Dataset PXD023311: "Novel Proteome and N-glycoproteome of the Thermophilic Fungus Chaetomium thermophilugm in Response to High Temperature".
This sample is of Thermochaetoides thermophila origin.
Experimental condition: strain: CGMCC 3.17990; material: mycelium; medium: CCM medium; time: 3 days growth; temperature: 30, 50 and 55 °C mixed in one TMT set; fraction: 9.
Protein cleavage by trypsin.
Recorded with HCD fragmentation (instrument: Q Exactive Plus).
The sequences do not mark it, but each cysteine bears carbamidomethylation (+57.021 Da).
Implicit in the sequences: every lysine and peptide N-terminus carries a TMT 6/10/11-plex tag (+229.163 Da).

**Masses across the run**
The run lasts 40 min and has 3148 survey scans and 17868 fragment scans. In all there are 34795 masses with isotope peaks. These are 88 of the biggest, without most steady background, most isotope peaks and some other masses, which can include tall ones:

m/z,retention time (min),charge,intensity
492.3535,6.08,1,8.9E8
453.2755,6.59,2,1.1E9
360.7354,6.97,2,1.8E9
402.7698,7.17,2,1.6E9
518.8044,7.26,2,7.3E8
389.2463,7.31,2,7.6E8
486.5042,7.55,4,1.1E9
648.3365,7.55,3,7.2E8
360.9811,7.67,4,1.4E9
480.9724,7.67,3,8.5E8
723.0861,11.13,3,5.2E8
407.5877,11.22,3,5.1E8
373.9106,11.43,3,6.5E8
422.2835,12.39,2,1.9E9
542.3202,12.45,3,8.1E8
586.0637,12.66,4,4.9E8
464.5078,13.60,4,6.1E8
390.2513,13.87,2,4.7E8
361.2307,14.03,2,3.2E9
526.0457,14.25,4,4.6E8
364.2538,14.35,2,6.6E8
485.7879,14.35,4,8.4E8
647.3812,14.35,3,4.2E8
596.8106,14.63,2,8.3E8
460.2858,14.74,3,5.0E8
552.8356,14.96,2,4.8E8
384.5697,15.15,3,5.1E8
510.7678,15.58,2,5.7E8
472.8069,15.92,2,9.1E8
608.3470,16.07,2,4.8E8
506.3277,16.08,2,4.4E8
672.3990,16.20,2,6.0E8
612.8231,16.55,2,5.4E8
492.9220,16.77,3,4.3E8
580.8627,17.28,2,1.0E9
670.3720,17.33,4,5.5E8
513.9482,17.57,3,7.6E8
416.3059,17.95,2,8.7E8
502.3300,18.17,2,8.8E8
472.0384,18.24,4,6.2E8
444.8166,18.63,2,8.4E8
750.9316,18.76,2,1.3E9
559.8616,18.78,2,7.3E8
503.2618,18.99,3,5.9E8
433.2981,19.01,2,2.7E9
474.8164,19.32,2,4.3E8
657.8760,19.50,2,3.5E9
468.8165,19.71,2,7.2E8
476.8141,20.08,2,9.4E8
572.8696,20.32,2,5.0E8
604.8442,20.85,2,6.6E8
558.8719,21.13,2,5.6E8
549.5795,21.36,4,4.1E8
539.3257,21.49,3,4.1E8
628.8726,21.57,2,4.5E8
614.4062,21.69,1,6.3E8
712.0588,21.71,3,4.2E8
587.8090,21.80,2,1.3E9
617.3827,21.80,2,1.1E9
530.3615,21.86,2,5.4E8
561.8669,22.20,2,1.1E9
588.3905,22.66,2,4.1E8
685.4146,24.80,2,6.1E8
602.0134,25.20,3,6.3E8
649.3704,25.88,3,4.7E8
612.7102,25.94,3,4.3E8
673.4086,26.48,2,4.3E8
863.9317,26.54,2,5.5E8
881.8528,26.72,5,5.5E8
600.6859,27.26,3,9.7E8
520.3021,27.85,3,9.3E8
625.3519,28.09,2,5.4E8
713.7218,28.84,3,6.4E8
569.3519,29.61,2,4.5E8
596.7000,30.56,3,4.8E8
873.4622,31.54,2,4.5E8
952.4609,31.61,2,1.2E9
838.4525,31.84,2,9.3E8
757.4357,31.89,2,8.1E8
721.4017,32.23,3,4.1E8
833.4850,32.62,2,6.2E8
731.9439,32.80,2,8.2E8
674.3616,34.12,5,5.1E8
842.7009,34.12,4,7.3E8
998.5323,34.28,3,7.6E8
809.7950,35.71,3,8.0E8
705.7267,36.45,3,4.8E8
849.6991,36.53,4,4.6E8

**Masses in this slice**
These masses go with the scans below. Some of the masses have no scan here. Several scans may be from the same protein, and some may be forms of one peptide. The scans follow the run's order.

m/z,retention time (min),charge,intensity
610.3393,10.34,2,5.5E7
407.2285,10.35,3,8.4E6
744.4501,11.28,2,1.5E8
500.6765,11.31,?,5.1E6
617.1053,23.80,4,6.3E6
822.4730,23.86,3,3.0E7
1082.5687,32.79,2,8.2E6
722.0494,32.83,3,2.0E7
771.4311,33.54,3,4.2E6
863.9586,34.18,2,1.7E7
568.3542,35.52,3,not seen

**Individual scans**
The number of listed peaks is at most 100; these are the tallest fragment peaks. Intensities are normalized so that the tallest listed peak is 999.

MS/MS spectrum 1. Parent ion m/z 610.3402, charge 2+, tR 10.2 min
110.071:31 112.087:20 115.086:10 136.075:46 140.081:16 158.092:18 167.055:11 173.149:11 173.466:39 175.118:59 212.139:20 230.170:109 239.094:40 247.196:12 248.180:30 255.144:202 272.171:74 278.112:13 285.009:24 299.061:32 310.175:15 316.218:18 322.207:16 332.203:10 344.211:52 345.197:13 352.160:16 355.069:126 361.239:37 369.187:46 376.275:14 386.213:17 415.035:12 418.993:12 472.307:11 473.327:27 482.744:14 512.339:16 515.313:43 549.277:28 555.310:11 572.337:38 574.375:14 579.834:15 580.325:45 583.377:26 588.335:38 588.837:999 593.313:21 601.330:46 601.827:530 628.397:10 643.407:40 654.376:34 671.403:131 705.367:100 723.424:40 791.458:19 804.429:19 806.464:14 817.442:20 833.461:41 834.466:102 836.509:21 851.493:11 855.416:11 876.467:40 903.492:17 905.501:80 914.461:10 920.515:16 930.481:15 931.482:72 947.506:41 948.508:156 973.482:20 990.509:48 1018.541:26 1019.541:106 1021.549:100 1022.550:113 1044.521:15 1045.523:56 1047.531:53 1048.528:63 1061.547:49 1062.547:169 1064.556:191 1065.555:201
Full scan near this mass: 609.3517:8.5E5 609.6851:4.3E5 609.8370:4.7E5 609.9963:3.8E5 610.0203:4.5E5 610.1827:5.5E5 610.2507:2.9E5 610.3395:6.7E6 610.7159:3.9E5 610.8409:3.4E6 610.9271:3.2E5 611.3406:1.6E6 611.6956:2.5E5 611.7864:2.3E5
Proposed peptide: DIGRYNPR
Conf.: 0.99
Competing matches: none found
Assigned peaks:
m/z 601.827: parent-NH3^2
m/z 255.144: y2-NH3
m/z 948.508: b6
m/z 671.403: b4
m/z 230.170: intact tag
m/z 834.466: b5
m/z 272.171: y2
m/z 931.482: b6-NH3
m/z 175.118: y1
m/z 369.187: y3-NH3
m/z 601.330: parent-H2O^2
m/z 136.075: immonium Y
m/z 643.407: a4
m/z 654.376: b4-NH3
m/z 549.277: y4
m/z 112.087: immonium R-NH3
m/z 817.442: b5-NH3
m/z 158.092: y1-NH3
m/z 386.213: y3
m/z 920.515: a6
m/z 345.197: b1

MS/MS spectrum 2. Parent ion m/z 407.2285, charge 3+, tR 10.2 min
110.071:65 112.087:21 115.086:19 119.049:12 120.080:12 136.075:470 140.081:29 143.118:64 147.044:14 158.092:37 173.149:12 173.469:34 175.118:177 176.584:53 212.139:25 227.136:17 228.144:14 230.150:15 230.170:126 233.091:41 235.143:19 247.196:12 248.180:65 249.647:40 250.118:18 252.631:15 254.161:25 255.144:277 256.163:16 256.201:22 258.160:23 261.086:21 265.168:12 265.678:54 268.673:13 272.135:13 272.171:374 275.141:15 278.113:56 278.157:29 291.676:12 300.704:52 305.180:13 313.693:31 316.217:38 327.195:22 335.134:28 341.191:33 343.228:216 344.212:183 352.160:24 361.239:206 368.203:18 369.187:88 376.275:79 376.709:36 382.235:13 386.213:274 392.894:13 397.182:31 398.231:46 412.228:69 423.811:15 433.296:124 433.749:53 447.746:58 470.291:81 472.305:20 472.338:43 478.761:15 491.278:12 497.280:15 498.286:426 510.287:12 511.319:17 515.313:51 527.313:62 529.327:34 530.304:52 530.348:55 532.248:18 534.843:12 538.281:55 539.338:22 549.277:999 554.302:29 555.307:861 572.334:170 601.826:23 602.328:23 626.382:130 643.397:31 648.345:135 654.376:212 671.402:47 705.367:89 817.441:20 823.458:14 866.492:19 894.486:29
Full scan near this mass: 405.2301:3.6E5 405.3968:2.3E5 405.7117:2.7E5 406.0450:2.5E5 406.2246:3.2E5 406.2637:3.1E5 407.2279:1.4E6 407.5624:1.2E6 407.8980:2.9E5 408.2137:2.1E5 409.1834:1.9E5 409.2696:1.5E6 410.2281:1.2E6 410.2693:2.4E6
Same neutral mass as scan 1, in a different charge state and at about the same time. Recurring here: scan 1's b4, y1, y2, y3 and y4.
Proposed peptide: DIGRYNPR
Conf.: 0.99
Competing matches: none found
Assigned peaks:
m/z 549.277: y4
m/z 136.075: immonium Y
m/z 272.171: y2
m/z 255.144: y2-NH3
m/z 386.213: y3
m/z 654.376: b4-NH3
m/z 175.118: y1
m/z 230.170: intact tag
m/z 369.187: y3-NH3
m/z 671.402: b4
m/z 158.092: y1-NH3
m/z 254.161: y2-H2O
m/z 112.087: immonium R-NH3
m/z 817.441: b5-NH3
m/z 368.203: y3-H2O
m/z 532.248: y4-NH3
m/z 275.141: y4^2

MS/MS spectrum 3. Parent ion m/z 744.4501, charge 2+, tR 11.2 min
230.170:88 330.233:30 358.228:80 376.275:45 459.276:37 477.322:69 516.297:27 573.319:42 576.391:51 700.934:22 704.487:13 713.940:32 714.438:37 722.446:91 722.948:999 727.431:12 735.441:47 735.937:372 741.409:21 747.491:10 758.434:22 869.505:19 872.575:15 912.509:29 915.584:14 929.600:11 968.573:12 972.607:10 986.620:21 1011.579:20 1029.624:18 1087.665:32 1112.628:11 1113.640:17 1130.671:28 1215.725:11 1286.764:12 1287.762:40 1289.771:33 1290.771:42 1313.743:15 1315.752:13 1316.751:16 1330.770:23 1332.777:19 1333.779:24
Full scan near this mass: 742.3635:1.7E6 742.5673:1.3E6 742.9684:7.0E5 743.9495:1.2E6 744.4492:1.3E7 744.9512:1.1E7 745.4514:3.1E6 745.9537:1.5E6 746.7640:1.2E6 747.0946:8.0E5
Proposed peptide: none found

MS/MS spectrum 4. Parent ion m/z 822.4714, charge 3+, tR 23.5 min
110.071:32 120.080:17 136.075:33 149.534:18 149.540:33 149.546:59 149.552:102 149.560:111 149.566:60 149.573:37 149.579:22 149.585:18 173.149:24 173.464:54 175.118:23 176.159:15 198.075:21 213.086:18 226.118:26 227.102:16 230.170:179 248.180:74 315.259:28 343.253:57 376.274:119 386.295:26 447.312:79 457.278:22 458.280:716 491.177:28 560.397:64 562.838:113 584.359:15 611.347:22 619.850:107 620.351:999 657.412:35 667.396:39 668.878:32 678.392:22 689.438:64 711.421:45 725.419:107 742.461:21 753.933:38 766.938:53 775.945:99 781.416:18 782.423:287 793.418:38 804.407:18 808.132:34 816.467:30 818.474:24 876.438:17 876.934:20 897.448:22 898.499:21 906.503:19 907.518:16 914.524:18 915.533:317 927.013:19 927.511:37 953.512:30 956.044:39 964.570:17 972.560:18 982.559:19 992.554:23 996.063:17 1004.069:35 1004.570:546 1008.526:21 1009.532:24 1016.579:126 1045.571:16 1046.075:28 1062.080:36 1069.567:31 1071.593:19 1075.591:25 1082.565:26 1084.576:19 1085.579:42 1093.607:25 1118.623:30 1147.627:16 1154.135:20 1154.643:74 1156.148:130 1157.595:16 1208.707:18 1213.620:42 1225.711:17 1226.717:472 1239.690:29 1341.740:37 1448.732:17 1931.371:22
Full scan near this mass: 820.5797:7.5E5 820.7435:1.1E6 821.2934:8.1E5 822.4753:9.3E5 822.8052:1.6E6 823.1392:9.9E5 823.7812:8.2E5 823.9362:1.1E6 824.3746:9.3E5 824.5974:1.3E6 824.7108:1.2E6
Proposed peptide: LDPPKDDPITPEELAK
Conf.: 0.99
Competing matches: none found
Assigned peaks:
m/z 620.351: b7^2
m/z 458.280: b2
m/z 1004.570: y14^2
m/z 1226.717: y9
m/z 915.533: y6
m/z 782.423: int(PPKDD)
m/z 230.170: intact tag
m/z 1016.579: y7
m/z 376.274: y1
m/z 562.838: b6^2
m/z 725.419: b9^2
m/z 775.945: b10^2
m/z 447.312: y2
m/z 560.397: y3
m/z 689.438: y4
m/z 343.253: b1
m/z 766.938: b10-H2O^2
m/z 956.044: y13^2
m/z 667.396: int(DPPK)
m/z 1341.740: y10
m/z 1062.080: y15^2
m/z 668.878: b8^2
m/z 953.512: b13^2
m/z 816.467: parent-H2O^3
m/z 1239.690: b7
m/z 1046.075: b15^2 iso1
m/z 315.259: a1
m/z 818.474: y5
m/z 611.347: b7-H2O^2
m/z 898.499: y6-NH3
m/z 213.086: int(DP)
m/z 1208.707: y9-H2O
m/z 996.063: y14-NH3^2
m/z 227.102: int(PE)
m/z 1045.571: b15^2
m/z 907.518: y12^2

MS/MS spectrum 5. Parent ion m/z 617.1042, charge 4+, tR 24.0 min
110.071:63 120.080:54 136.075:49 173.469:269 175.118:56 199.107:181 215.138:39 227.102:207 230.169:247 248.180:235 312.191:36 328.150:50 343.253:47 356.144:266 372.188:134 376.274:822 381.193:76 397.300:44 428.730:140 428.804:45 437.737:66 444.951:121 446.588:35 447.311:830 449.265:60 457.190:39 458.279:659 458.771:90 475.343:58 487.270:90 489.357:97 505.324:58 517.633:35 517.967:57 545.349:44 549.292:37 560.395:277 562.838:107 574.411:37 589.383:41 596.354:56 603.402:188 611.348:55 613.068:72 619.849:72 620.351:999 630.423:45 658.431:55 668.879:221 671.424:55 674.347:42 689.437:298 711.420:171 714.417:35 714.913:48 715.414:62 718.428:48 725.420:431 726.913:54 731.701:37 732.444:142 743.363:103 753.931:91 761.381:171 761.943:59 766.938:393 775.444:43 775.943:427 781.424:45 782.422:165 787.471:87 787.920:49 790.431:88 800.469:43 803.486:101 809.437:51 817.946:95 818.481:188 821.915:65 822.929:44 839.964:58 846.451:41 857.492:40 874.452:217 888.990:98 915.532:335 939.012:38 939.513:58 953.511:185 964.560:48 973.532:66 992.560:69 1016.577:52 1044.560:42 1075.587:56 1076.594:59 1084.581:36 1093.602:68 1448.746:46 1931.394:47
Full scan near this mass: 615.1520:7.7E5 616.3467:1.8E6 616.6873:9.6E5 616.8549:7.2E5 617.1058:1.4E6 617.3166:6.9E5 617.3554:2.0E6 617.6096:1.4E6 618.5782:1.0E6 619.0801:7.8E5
The same neutral mass as scan 4, at another charge and at about the same time. Recurring here: that scan's b13^2, y1, y2, y3, y4, y5, y6 and y7.
Proposed peptide: LDPPKDDPITPEELAK
Conf.: 0.99
Competing matches: none found
Assigned peaks:
m/z 620.351: b7^2
m/z 447.311: y2
m/z 376.274: y1
m/z 458.279: b2
m/z 725.420: b9^2
m/z 775.943: b10^2
m/z 766.938: b10-H2O^2
m/z 915.532: y6
m/z 689.437: y4
m/z 560.395: y3
m/z 356.144: int(PEE)
m/z 230.169: intact tag
m/z 668.879: b8^2
m/z 227.102: int(PE)
m/z 818.481: y5
m/z 953.511: b13^2
m/z 199.107: int(TP)
m/z 782.422: int(PPKDD)
m/z 562.838: b6^2
m/z 888.990: b12^2
m/z 449.265: y6-H2O^2
m/z 505.324: b5^2
m/z 671.424: y4-H2O
m/z 611.348: b7-H2O^2
m/z 1016.577: y7
m/z 328.150: int(TPE)
m/z 343.253: b1
m/z 800.469: y5-H2O
m/z 215.138: int(IT)
m/z 457.190: int(TPEE)
m/z 312.191: int(PIT)
Probable co-eluting peptide: CVGQSLVAAENLK (3+), giving y2 489.357, y3 603.402, b4 674.347, y4 732.444, b5 761.381, y5 803.486, b7 973.532

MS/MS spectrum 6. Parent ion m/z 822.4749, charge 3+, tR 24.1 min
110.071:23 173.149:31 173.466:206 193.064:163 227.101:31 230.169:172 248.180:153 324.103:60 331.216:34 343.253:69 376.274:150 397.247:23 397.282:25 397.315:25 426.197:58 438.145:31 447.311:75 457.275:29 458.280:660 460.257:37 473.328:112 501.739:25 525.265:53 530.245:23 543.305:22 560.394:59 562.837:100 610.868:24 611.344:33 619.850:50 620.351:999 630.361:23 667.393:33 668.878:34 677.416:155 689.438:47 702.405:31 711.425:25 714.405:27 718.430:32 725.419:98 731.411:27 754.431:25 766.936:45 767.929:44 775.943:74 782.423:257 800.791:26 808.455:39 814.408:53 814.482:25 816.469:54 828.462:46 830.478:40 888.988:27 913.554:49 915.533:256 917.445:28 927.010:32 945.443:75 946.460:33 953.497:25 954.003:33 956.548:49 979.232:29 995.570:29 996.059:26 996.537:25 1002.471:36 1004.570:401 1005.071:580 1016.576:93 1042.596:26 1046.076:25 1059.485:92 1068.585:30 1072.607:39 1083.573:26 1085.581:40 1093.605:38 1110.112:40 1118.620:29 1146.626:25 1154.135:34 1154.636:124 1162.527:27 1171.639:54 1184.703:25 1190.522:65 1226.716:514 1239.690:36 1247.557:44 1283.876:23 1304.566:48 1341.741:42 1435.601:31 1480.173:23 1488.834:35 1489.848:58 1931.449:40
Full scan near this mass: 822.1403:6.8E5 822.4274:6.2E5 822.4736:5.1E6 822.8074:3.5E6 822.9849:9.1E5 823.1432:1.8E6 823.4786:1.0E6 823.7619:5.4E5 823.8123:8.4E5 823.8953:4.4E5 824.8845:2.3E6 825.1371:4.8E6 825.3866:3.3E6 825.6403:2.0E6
Same precursor as scan 4. Shared peaks include that scan's y2, y3, y4, y6, y7, y9, y10 and y14^2.
Proposed peptide: LDPPKDDPITPEELAK
Conf.: 0.99
Competing matches: none found
Assigned peaks:
m/z 620.351: b7^2
m/z 458.280: b2
m/z 1005.071: y14^2 iso1
m/z 1226.716: y9
m/z 1004.570: y14^2
m/z 782.423: int(PPKDD)
m/z 915.533: y6
m/z 230.169: intact tag
m/z 376.274: y1
m/z 562.837: b6^2
m/z 725.419: b9^2
m/z 1016.576: y7
m/z 447.311: y2
m/z 775.943: b10^2
m/z 343.253: b1
m/z 560.394: y3
m/z 816.469: parent-H2O^3
m/z 689.438: y4
m/z 766.936: b10-H2O^2
m/z 1341.741: y10
m/z 1239.690: b7
m/z 668.878: b8^2
m/z 667.393: int(DPPK)
m/z 611.344: b7-H2O^2
m/z 227.101: int(PE)
m/z 995.570: y14-H2O^2
m/z 888.988: b12^2
m/z 996.059: y14-NH3^2
Probable co-eluting peptide: TELGALVEEPK (2+), giving b2 460.257, y2 473.328, b4 630.361, y4 731.411, b6 814.482, y5 830.478, b7 913.554, b8 1042.596, b9 1171.639, y9 1184.703

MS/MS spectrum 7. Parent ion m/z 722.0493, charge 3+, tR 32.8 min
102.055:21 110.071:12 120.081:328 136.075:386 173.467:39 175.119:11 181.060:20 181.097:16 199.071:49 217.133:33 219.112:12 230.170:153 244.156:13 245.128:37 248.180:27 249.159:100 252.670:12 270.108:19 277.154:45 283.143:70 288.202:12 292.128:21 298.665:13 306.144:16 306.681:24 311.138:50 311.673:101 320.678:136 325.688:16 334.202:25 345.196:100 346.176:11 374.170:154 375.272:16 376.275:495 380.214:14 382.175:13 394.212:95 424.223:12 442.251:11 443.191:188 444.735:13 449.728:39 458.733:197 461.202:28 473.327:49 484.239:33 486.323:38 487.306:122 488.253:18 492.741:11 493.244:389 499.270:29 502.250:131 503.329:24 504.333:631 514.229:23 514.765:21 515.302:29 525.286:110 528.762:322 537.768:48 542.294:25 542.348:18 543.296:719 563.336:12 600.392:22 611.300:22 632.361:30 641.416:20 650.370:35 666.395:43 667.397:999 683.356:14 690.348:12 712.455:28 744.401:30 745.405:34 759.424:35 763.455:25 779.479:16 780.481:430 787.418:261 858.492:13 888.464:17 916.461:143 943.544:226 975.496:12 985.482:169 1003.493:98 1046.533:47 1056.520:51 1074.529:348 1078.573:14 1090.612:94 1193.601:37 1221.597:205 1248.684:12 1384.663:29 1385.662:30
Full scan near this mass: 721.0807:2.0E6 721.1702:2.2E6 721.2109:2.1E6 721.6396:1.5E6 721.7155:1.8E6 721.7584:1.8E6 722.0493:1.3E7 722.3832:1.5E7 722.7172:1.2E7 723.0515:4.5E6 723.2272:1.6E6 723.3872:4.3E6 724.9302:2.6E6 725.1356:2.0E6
Proposed peptide: DPTPFESAFYLYQK
Conf.: 0.99
Competing matches: none found
Assigned peaks:
m/z 667.397: y3
m/z 543.296: b3
m/z 504.333: y2
m/z 376.275: y1
m/z 780.481: y4
m/z 136.075: immonium Y
m/z 1074.529: b8
m/z 120.081: immonium F
m/z 787.418: b5
m/z 943.544: y5
m/z 1221.597: b9
m/z 985.482: b7-H2O
m/z 374.170: int(PFE)
m/z 230.170: intact tag
m/z 916.461: b6
m/z 487.306: y2-NH3
m/z 525.286: b3-H2O
m/z 249.159: int(YL-CO)
m/z 345.196: b1
m/z 1003.493: b7
m/z 1090.612: y6
m/z 283.143: int(FY-CO)
m/z 1056.520: b8-H2O
m/z 311.138: int(FY)
m/z 1046.533: a8
m/z 277.154: int(YL)
m/z 486.323: y2-H2O
m/z 1193.601: a9
m/z 245.128: int(PF)
m/z 759.424: a5
m/z 650.370: y3-NH3
m/z 217.133: int(PF-CO)
m/z 1385.662: b10 iso1
m/z 1384.663: b10
m/z 515.302: a3
m/z 461.202: int(PFES)
m/z 334.202: y3^2
m/z 763.455: y4-NH3
m/z 292.128: int(YQ)
m/z 102.055: immonium E
m/z 888.464: a6
m/z 325.688: y3-NH3^2
m/z 306.144: int(SAF)
m/z 382.175: int(AFY)
m/z 244.156: y2-NH3^2
m/z 252.670: y2^2
m/z 1248.684: y8
m/z 219.112: int(AF)
m/z 975.496: a7
m/z 424.223: int(FYL)
m/z 346.176: int(TPF)
m/z 442.251: b2

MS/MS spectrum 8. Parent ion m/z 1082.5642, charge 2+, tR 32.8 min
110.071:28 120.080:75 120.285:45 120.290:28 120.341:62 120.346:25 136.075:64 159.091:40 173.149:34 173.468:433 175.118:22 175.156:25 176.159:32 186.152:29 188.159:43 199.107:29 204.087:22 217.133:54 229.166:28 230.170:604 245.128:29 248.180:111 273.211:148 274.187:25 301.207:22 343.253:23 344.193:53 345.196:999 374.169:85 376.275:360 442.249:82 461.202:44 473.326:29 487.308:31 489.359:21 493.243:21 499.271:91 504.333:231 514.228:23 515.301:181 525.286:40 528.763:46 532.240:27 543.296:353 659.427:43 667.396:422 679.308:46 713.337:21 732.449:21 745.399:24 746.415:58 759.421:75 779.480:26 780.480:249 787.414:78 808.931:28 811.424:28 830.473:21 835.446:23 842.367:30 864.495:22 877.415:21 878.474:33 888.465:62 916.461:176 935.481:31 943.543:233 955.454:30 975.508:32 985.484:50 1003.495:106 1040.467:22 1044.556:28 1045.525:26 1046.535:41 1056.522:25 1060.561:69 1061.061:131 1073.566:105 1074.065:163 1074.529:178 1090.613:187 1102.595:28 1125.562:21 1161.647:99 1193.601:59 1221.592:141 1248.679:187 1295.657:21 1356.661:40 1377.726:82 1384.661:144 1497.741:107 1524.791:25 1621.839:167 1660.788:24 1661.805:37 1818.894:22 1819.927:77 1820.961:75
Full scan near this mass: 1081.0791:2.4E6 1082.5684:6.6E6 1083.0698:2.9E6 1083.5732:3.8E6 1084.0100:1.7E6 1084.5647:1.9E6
Same neutral mass as scan 7, in a different charge state and at about the same time. Shared peaks include that scan's b10, y1, y2, y3, y4, y5, y6 and y8.
Proposed peptide: DPTPFESAFYLYQK
Conf.: 0.90
Competing matches: none found
Assigned peaks:
m/z 345.196: b1
m/z 230.170: intact tag
m/z 667.396: y3
m/z 376.275: y1
m/z 543.296: b3
m/z 780.480: y4
m/z 943.543: y5
m/z 504.333: y2
m/z 1248.679: y8
m/z 1090.613: y6
m/z 515.301: a3
m/z 1074.529: b8
m/z 916.461: b6
m/z 1621.839: y11
m/z 1074.065: parent-NH3^2
m/z 1384.661: b10
m/z 1221.592: b9
m/z 1497.741: b11
m/z 1003.495: b7
m/z 1073.566: parent-H2O^2
m/z 1161.647: y7
m/z 374.169: int(PFE)
m/z 442.249: b2
m/z 1377.726: y9
m/z 787.414: b5
m/z 1819.927: y13
m/z 759.421: a5
m/z 120.080: immonium F
m/z 136.075: immonium Y
m/z 888.465: a6
m/z 1193.601: a9
m/z 217.133: int(PF-CO)
m/z 985.484: b7-H2O
m/z 679.308: int(PFESAF)
m/z 461.202: int(PFES)
m/z 1046.535: a8
m/z 525.286: b3-H2O
m/z 1356.661: a10
m/z 487.308: y2-NH3
m/z 245.128: int(PF)
m/z 199.107: int(PT)
m/z 811.424: y11^2
m/z 532.240: int(PFESA)
m/z 1056.522: b8-H2O
m/z 1524.791: y10

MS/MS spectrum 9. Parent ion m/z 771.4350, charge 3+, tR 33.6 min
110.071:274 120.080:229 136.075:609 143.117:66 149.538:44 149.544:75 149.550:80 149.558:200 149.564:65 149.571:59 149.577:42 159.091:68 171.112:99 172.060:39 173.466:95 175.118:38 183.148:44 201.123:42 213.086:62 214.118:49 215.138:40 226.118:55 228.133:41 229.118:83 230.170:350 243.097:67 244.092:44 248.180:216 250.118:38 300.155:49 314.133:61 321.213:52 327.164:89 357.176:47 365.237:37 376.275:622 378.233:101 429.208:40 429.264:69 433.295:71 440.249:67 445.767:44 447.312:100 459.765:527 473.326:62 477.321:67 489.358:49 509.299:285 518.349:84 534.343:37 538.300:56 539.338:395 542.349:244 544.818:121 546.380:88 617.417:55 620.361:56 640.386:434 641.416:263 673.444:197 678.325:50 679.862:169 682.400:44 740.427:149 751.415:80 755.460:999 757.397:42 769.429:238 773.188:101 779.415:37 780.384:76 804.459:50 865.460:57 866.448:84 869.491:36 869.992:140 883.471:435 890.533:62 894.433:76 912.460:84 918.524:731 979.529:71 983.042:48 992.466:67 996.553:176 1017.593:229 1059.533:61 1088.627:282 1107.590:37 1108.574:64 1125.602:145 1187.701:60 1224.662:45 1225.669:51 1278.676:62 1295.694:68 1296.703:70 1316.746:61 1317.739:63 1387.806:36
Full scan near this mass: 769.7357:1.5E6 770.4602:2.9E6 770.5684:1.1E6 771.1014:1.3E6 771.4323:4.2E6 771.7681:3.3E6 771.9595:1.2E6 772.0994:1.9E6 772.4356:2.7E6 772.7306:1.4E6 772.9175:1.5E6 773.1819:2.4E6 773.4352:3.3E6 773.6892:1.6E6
Proposed peptide: QALVNYVAVELNETYK
Conf.: 0.99
Competing matches: none found
Assigned peaks:
m/z 755.460: b5
m/z 918.524: b6
m/z 376.275: y1
m/z 136.075: immonium Y
m/z 883.471: y5
m/z 640.386: y3
m/z 539.338: y2
m/z 230.170: intact tag
m/z 1088.627: b8
m/z 641.416: b4
m/z 542.349: b3
m/z 769.429: y4
m/z 1017.593: b7
m/z 996.553: y6
m/z 1125.602: y7
m/z 171.112: int(VA)
m/z 866.448: y5-NH3
m/z 229.118: int(VE)
m/z 751.415: y4-H2O
m/z 979.529: y6-NH3
m/z 1296.703: y9 iso1
m/z 429.264: b2
m/z 1295.694: y9
m/z 143.117: int(VA-CO)
m/z 1108.574: y7-NH3
m/z 1317.739: b10 iso1
m/z 890.533: a6
m/z 1278.676: y9-NH3
m/z 1316.746: b10
m/z 1187.701: b9
m/z 865.460: y5-H2O
m/z 1225.669: y8 iso1
m/z 214.118: int(VN)
m/z 300.155: int(AVE)
m/z 357.176: int(ELN)
m/z 1224.662: y8
m/z 244.092: int(NE)
m/z 201.123: int(VE-CO)
m/z 228.133: int(LN)
m/z 779.415: y11^2
m/z 1107.590: y7-H2O

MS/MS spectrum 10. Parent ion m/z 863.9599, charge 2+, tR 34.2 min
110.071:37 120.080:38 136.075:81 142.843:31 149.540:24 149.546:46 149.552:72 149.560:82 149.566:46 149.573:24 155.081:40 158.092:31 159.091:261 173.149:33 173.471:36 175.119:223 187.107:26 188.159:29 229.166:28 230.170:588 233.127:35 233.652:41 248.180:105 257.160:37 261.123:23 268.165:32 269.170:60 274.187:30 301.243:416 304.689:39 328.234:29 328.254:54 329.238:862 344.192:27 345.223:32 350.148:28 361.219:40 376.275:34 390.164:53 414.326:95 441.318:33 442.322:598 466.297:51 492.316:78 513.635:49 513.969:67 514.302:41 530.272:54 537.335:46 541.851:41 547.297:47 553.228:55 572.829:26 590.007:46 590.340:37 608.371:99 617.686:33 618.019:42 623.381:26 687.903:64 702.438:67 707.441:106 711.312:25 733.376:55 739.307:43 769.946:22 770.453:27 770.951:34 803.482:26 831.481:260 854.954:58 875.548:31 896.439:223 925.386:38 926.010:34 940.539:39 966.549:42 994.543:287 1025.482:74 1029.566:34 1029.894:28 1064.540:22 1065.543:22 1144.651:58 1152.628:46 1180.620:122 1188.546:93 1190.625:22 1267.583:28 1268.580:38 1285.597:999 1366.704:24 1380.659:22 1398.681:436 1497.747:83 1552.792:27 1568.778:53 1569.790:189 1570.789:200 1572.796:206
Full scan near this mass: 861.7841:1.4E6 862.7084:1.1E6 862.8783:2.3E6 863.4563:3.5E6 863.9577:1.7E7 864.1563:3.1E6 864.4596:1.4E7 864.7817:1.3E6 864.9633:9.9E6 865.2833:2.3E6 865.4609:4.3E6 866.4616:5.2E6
Proposed peptide: VLPYEYWWSVR
Conf.: 0.99
Competing matches: none found
Assigned peaks:
m/z 1285.597: y9
m/z 329.238: b1
m/z 442.322: b2
m/z 230.170: intact tag
m/z 1398.681: y10
m/z 301.243: a1
m/z 994.543: b6
m/z 159.091: immonium W
m/z 831.481: b5
m/z 175.119: y1
m/z 896.439: y6
m/z 1180.620: b7
m/z 414.326: a2
m/z 1188.546: y8
m/z 136.075: immonium Y
m/z 1025.482: y7
m/z 702.438: b4
m/z 854.954: parent-H2O^2
m/z 553.228: int(PYEY)
m/z 733.376: y5
m/z 530.272: y4-NH3
m/z 390.164: int(PYE)
m/z 547.297: y4
m/z 1152.628: a7
m/z 739.307: int(PYEYW)
m/z 966.549: a6
m/z 361.219: y3
m/z 1268.580: y9-NH3
m/z 925.386: int(PYEYWW)
m/z 257.160: y2-NH3
m/z 233.127: int(PY-CO)
m/z 158.092: y1-NH3
m/z 274.187: y2
m/z 350.148: int(YW)
m/z 1267.583: y9-H2O
m/z 1552.792: b10
m/z 344.192: y3-NH3
m/z 187.107: int(SV)
m/z 803.482: a5
m/z 1366.704: b8
m/z 261.123: int(PY)
m/z 1380.659: y10-H2O

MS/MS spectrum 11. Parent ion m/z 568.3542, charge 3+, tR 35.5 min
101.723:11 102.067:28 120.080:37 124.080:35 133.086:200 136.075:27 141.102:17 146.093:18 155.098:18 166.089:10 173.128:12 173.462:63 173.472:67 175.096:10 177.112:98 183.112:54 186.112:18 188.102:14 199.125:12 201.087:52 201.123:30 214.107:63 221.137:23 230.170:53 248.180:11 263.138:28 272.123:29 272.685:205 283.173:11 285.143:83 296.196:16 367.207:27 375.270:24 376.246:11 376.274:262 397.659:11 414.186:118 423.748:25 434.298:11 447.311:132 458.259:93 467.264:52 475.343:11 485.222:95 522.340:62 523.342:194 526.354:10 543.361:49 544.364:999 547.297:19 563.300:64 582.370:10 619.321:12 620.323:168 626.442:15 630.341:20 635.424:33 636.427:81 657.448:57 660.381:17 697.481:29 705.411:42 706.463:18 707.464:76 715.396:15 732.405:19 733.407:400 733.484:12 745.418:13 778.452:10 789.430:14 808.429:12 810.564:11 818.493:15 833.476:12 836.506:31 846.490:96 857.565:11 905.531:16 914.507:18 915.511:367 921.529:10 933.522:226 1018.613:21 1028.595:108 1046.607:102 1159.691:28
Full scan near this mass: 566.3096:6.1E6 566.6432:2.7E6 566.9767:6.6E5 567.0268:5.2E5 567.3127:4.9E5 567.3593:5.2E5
Proposed peptide: AFDGLLSLIPAK
Conf.: 0.99
Competing matches: none found
Assigned peaks:
m/z 544.364: y3
m/z 733.407: b5
m/z 915.511: b7-H2O
m/z 376.274: y1
m/z 933.522: b7
m/z 272.685: y3^2
m/z 620.323: b4
m/z 447.311: y2
m/z 1028.595: b8-H2O
m/z 1046.607: b8
m/z 846.490: b6
m/z 563.300: b3
m/z 657.448: y4
m/z 183.112: int(LS-H2O)
m/z 230.170: intact tag
m/z 705.411: a5
m/z 120.080: immonium F
m/z 201.123: int(LS)
m/z 1159.691: b9
m/z 1018.613: a8
m/z 905.531: a7
m/z 715.396: b5-H2O
m/z 818.493: a6
m/z 173.128: int(LS-CO)
m/z 857.565: y6
m/z 526.354: y3-H2O
Probable co-eluting peptide: LLAVALLDSTVK (3+), giving y2 475.343, b4 626.442, b5 697.481, y5 778.452, b6 810.564

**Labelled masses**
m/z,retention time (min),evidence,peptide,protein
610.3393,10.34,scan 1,DIGRYNPR,Large ribosomal subunit protein mL46 (G0S6B2)
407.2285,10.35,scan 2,DIGRYNPR,Large ribosomal subunit protein mL46 (G0S6B2)
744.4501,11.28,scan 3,unknown,-
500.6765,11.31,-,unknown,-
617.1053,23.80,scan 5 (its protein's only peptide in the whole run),LDPPKDDPITPEELAK,Putative heme binding protein (G0SDK1) (rests on one peptide)
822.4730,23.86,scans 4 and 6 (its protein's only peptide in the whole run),LDPPKDDPITPEELAK,Putative heme binding protein (G0SDK1) (rests on one peptide)
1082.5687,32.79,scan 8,DPTPFESAFYLYQK,Large ribosomal subunit protein mL46 (G0S6B2)
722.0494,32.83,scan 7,DPTPFESAFYLYQK,Large ribosomal subunit protein mL46 (G0S6B2)
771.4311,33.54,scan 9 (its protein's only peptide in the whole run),QALVNYVAVELNETYK,Type 2C protein phosphatase-like protein (G0RY99) (rests on one peptide)
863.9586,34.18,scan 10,VLPYEYWWSVR,Large ribosomal subunit protein mL46 (G0S6B2)
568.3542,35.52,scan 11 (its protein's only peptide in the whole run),AFDGLLSLIPAK,Uncharacterized protein (G0S2I7) (rests on one peptide)

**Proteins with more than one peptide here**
- Scans 1, 2, 7, 8 and 10: 3 peptides of Large ribosomal subunit protein mL46 (CTHT_0026130, G0S6B2, Chaetomium thermophilum). These scans cover residues 122-135, 175-182 and 372-382 of its 388 residues.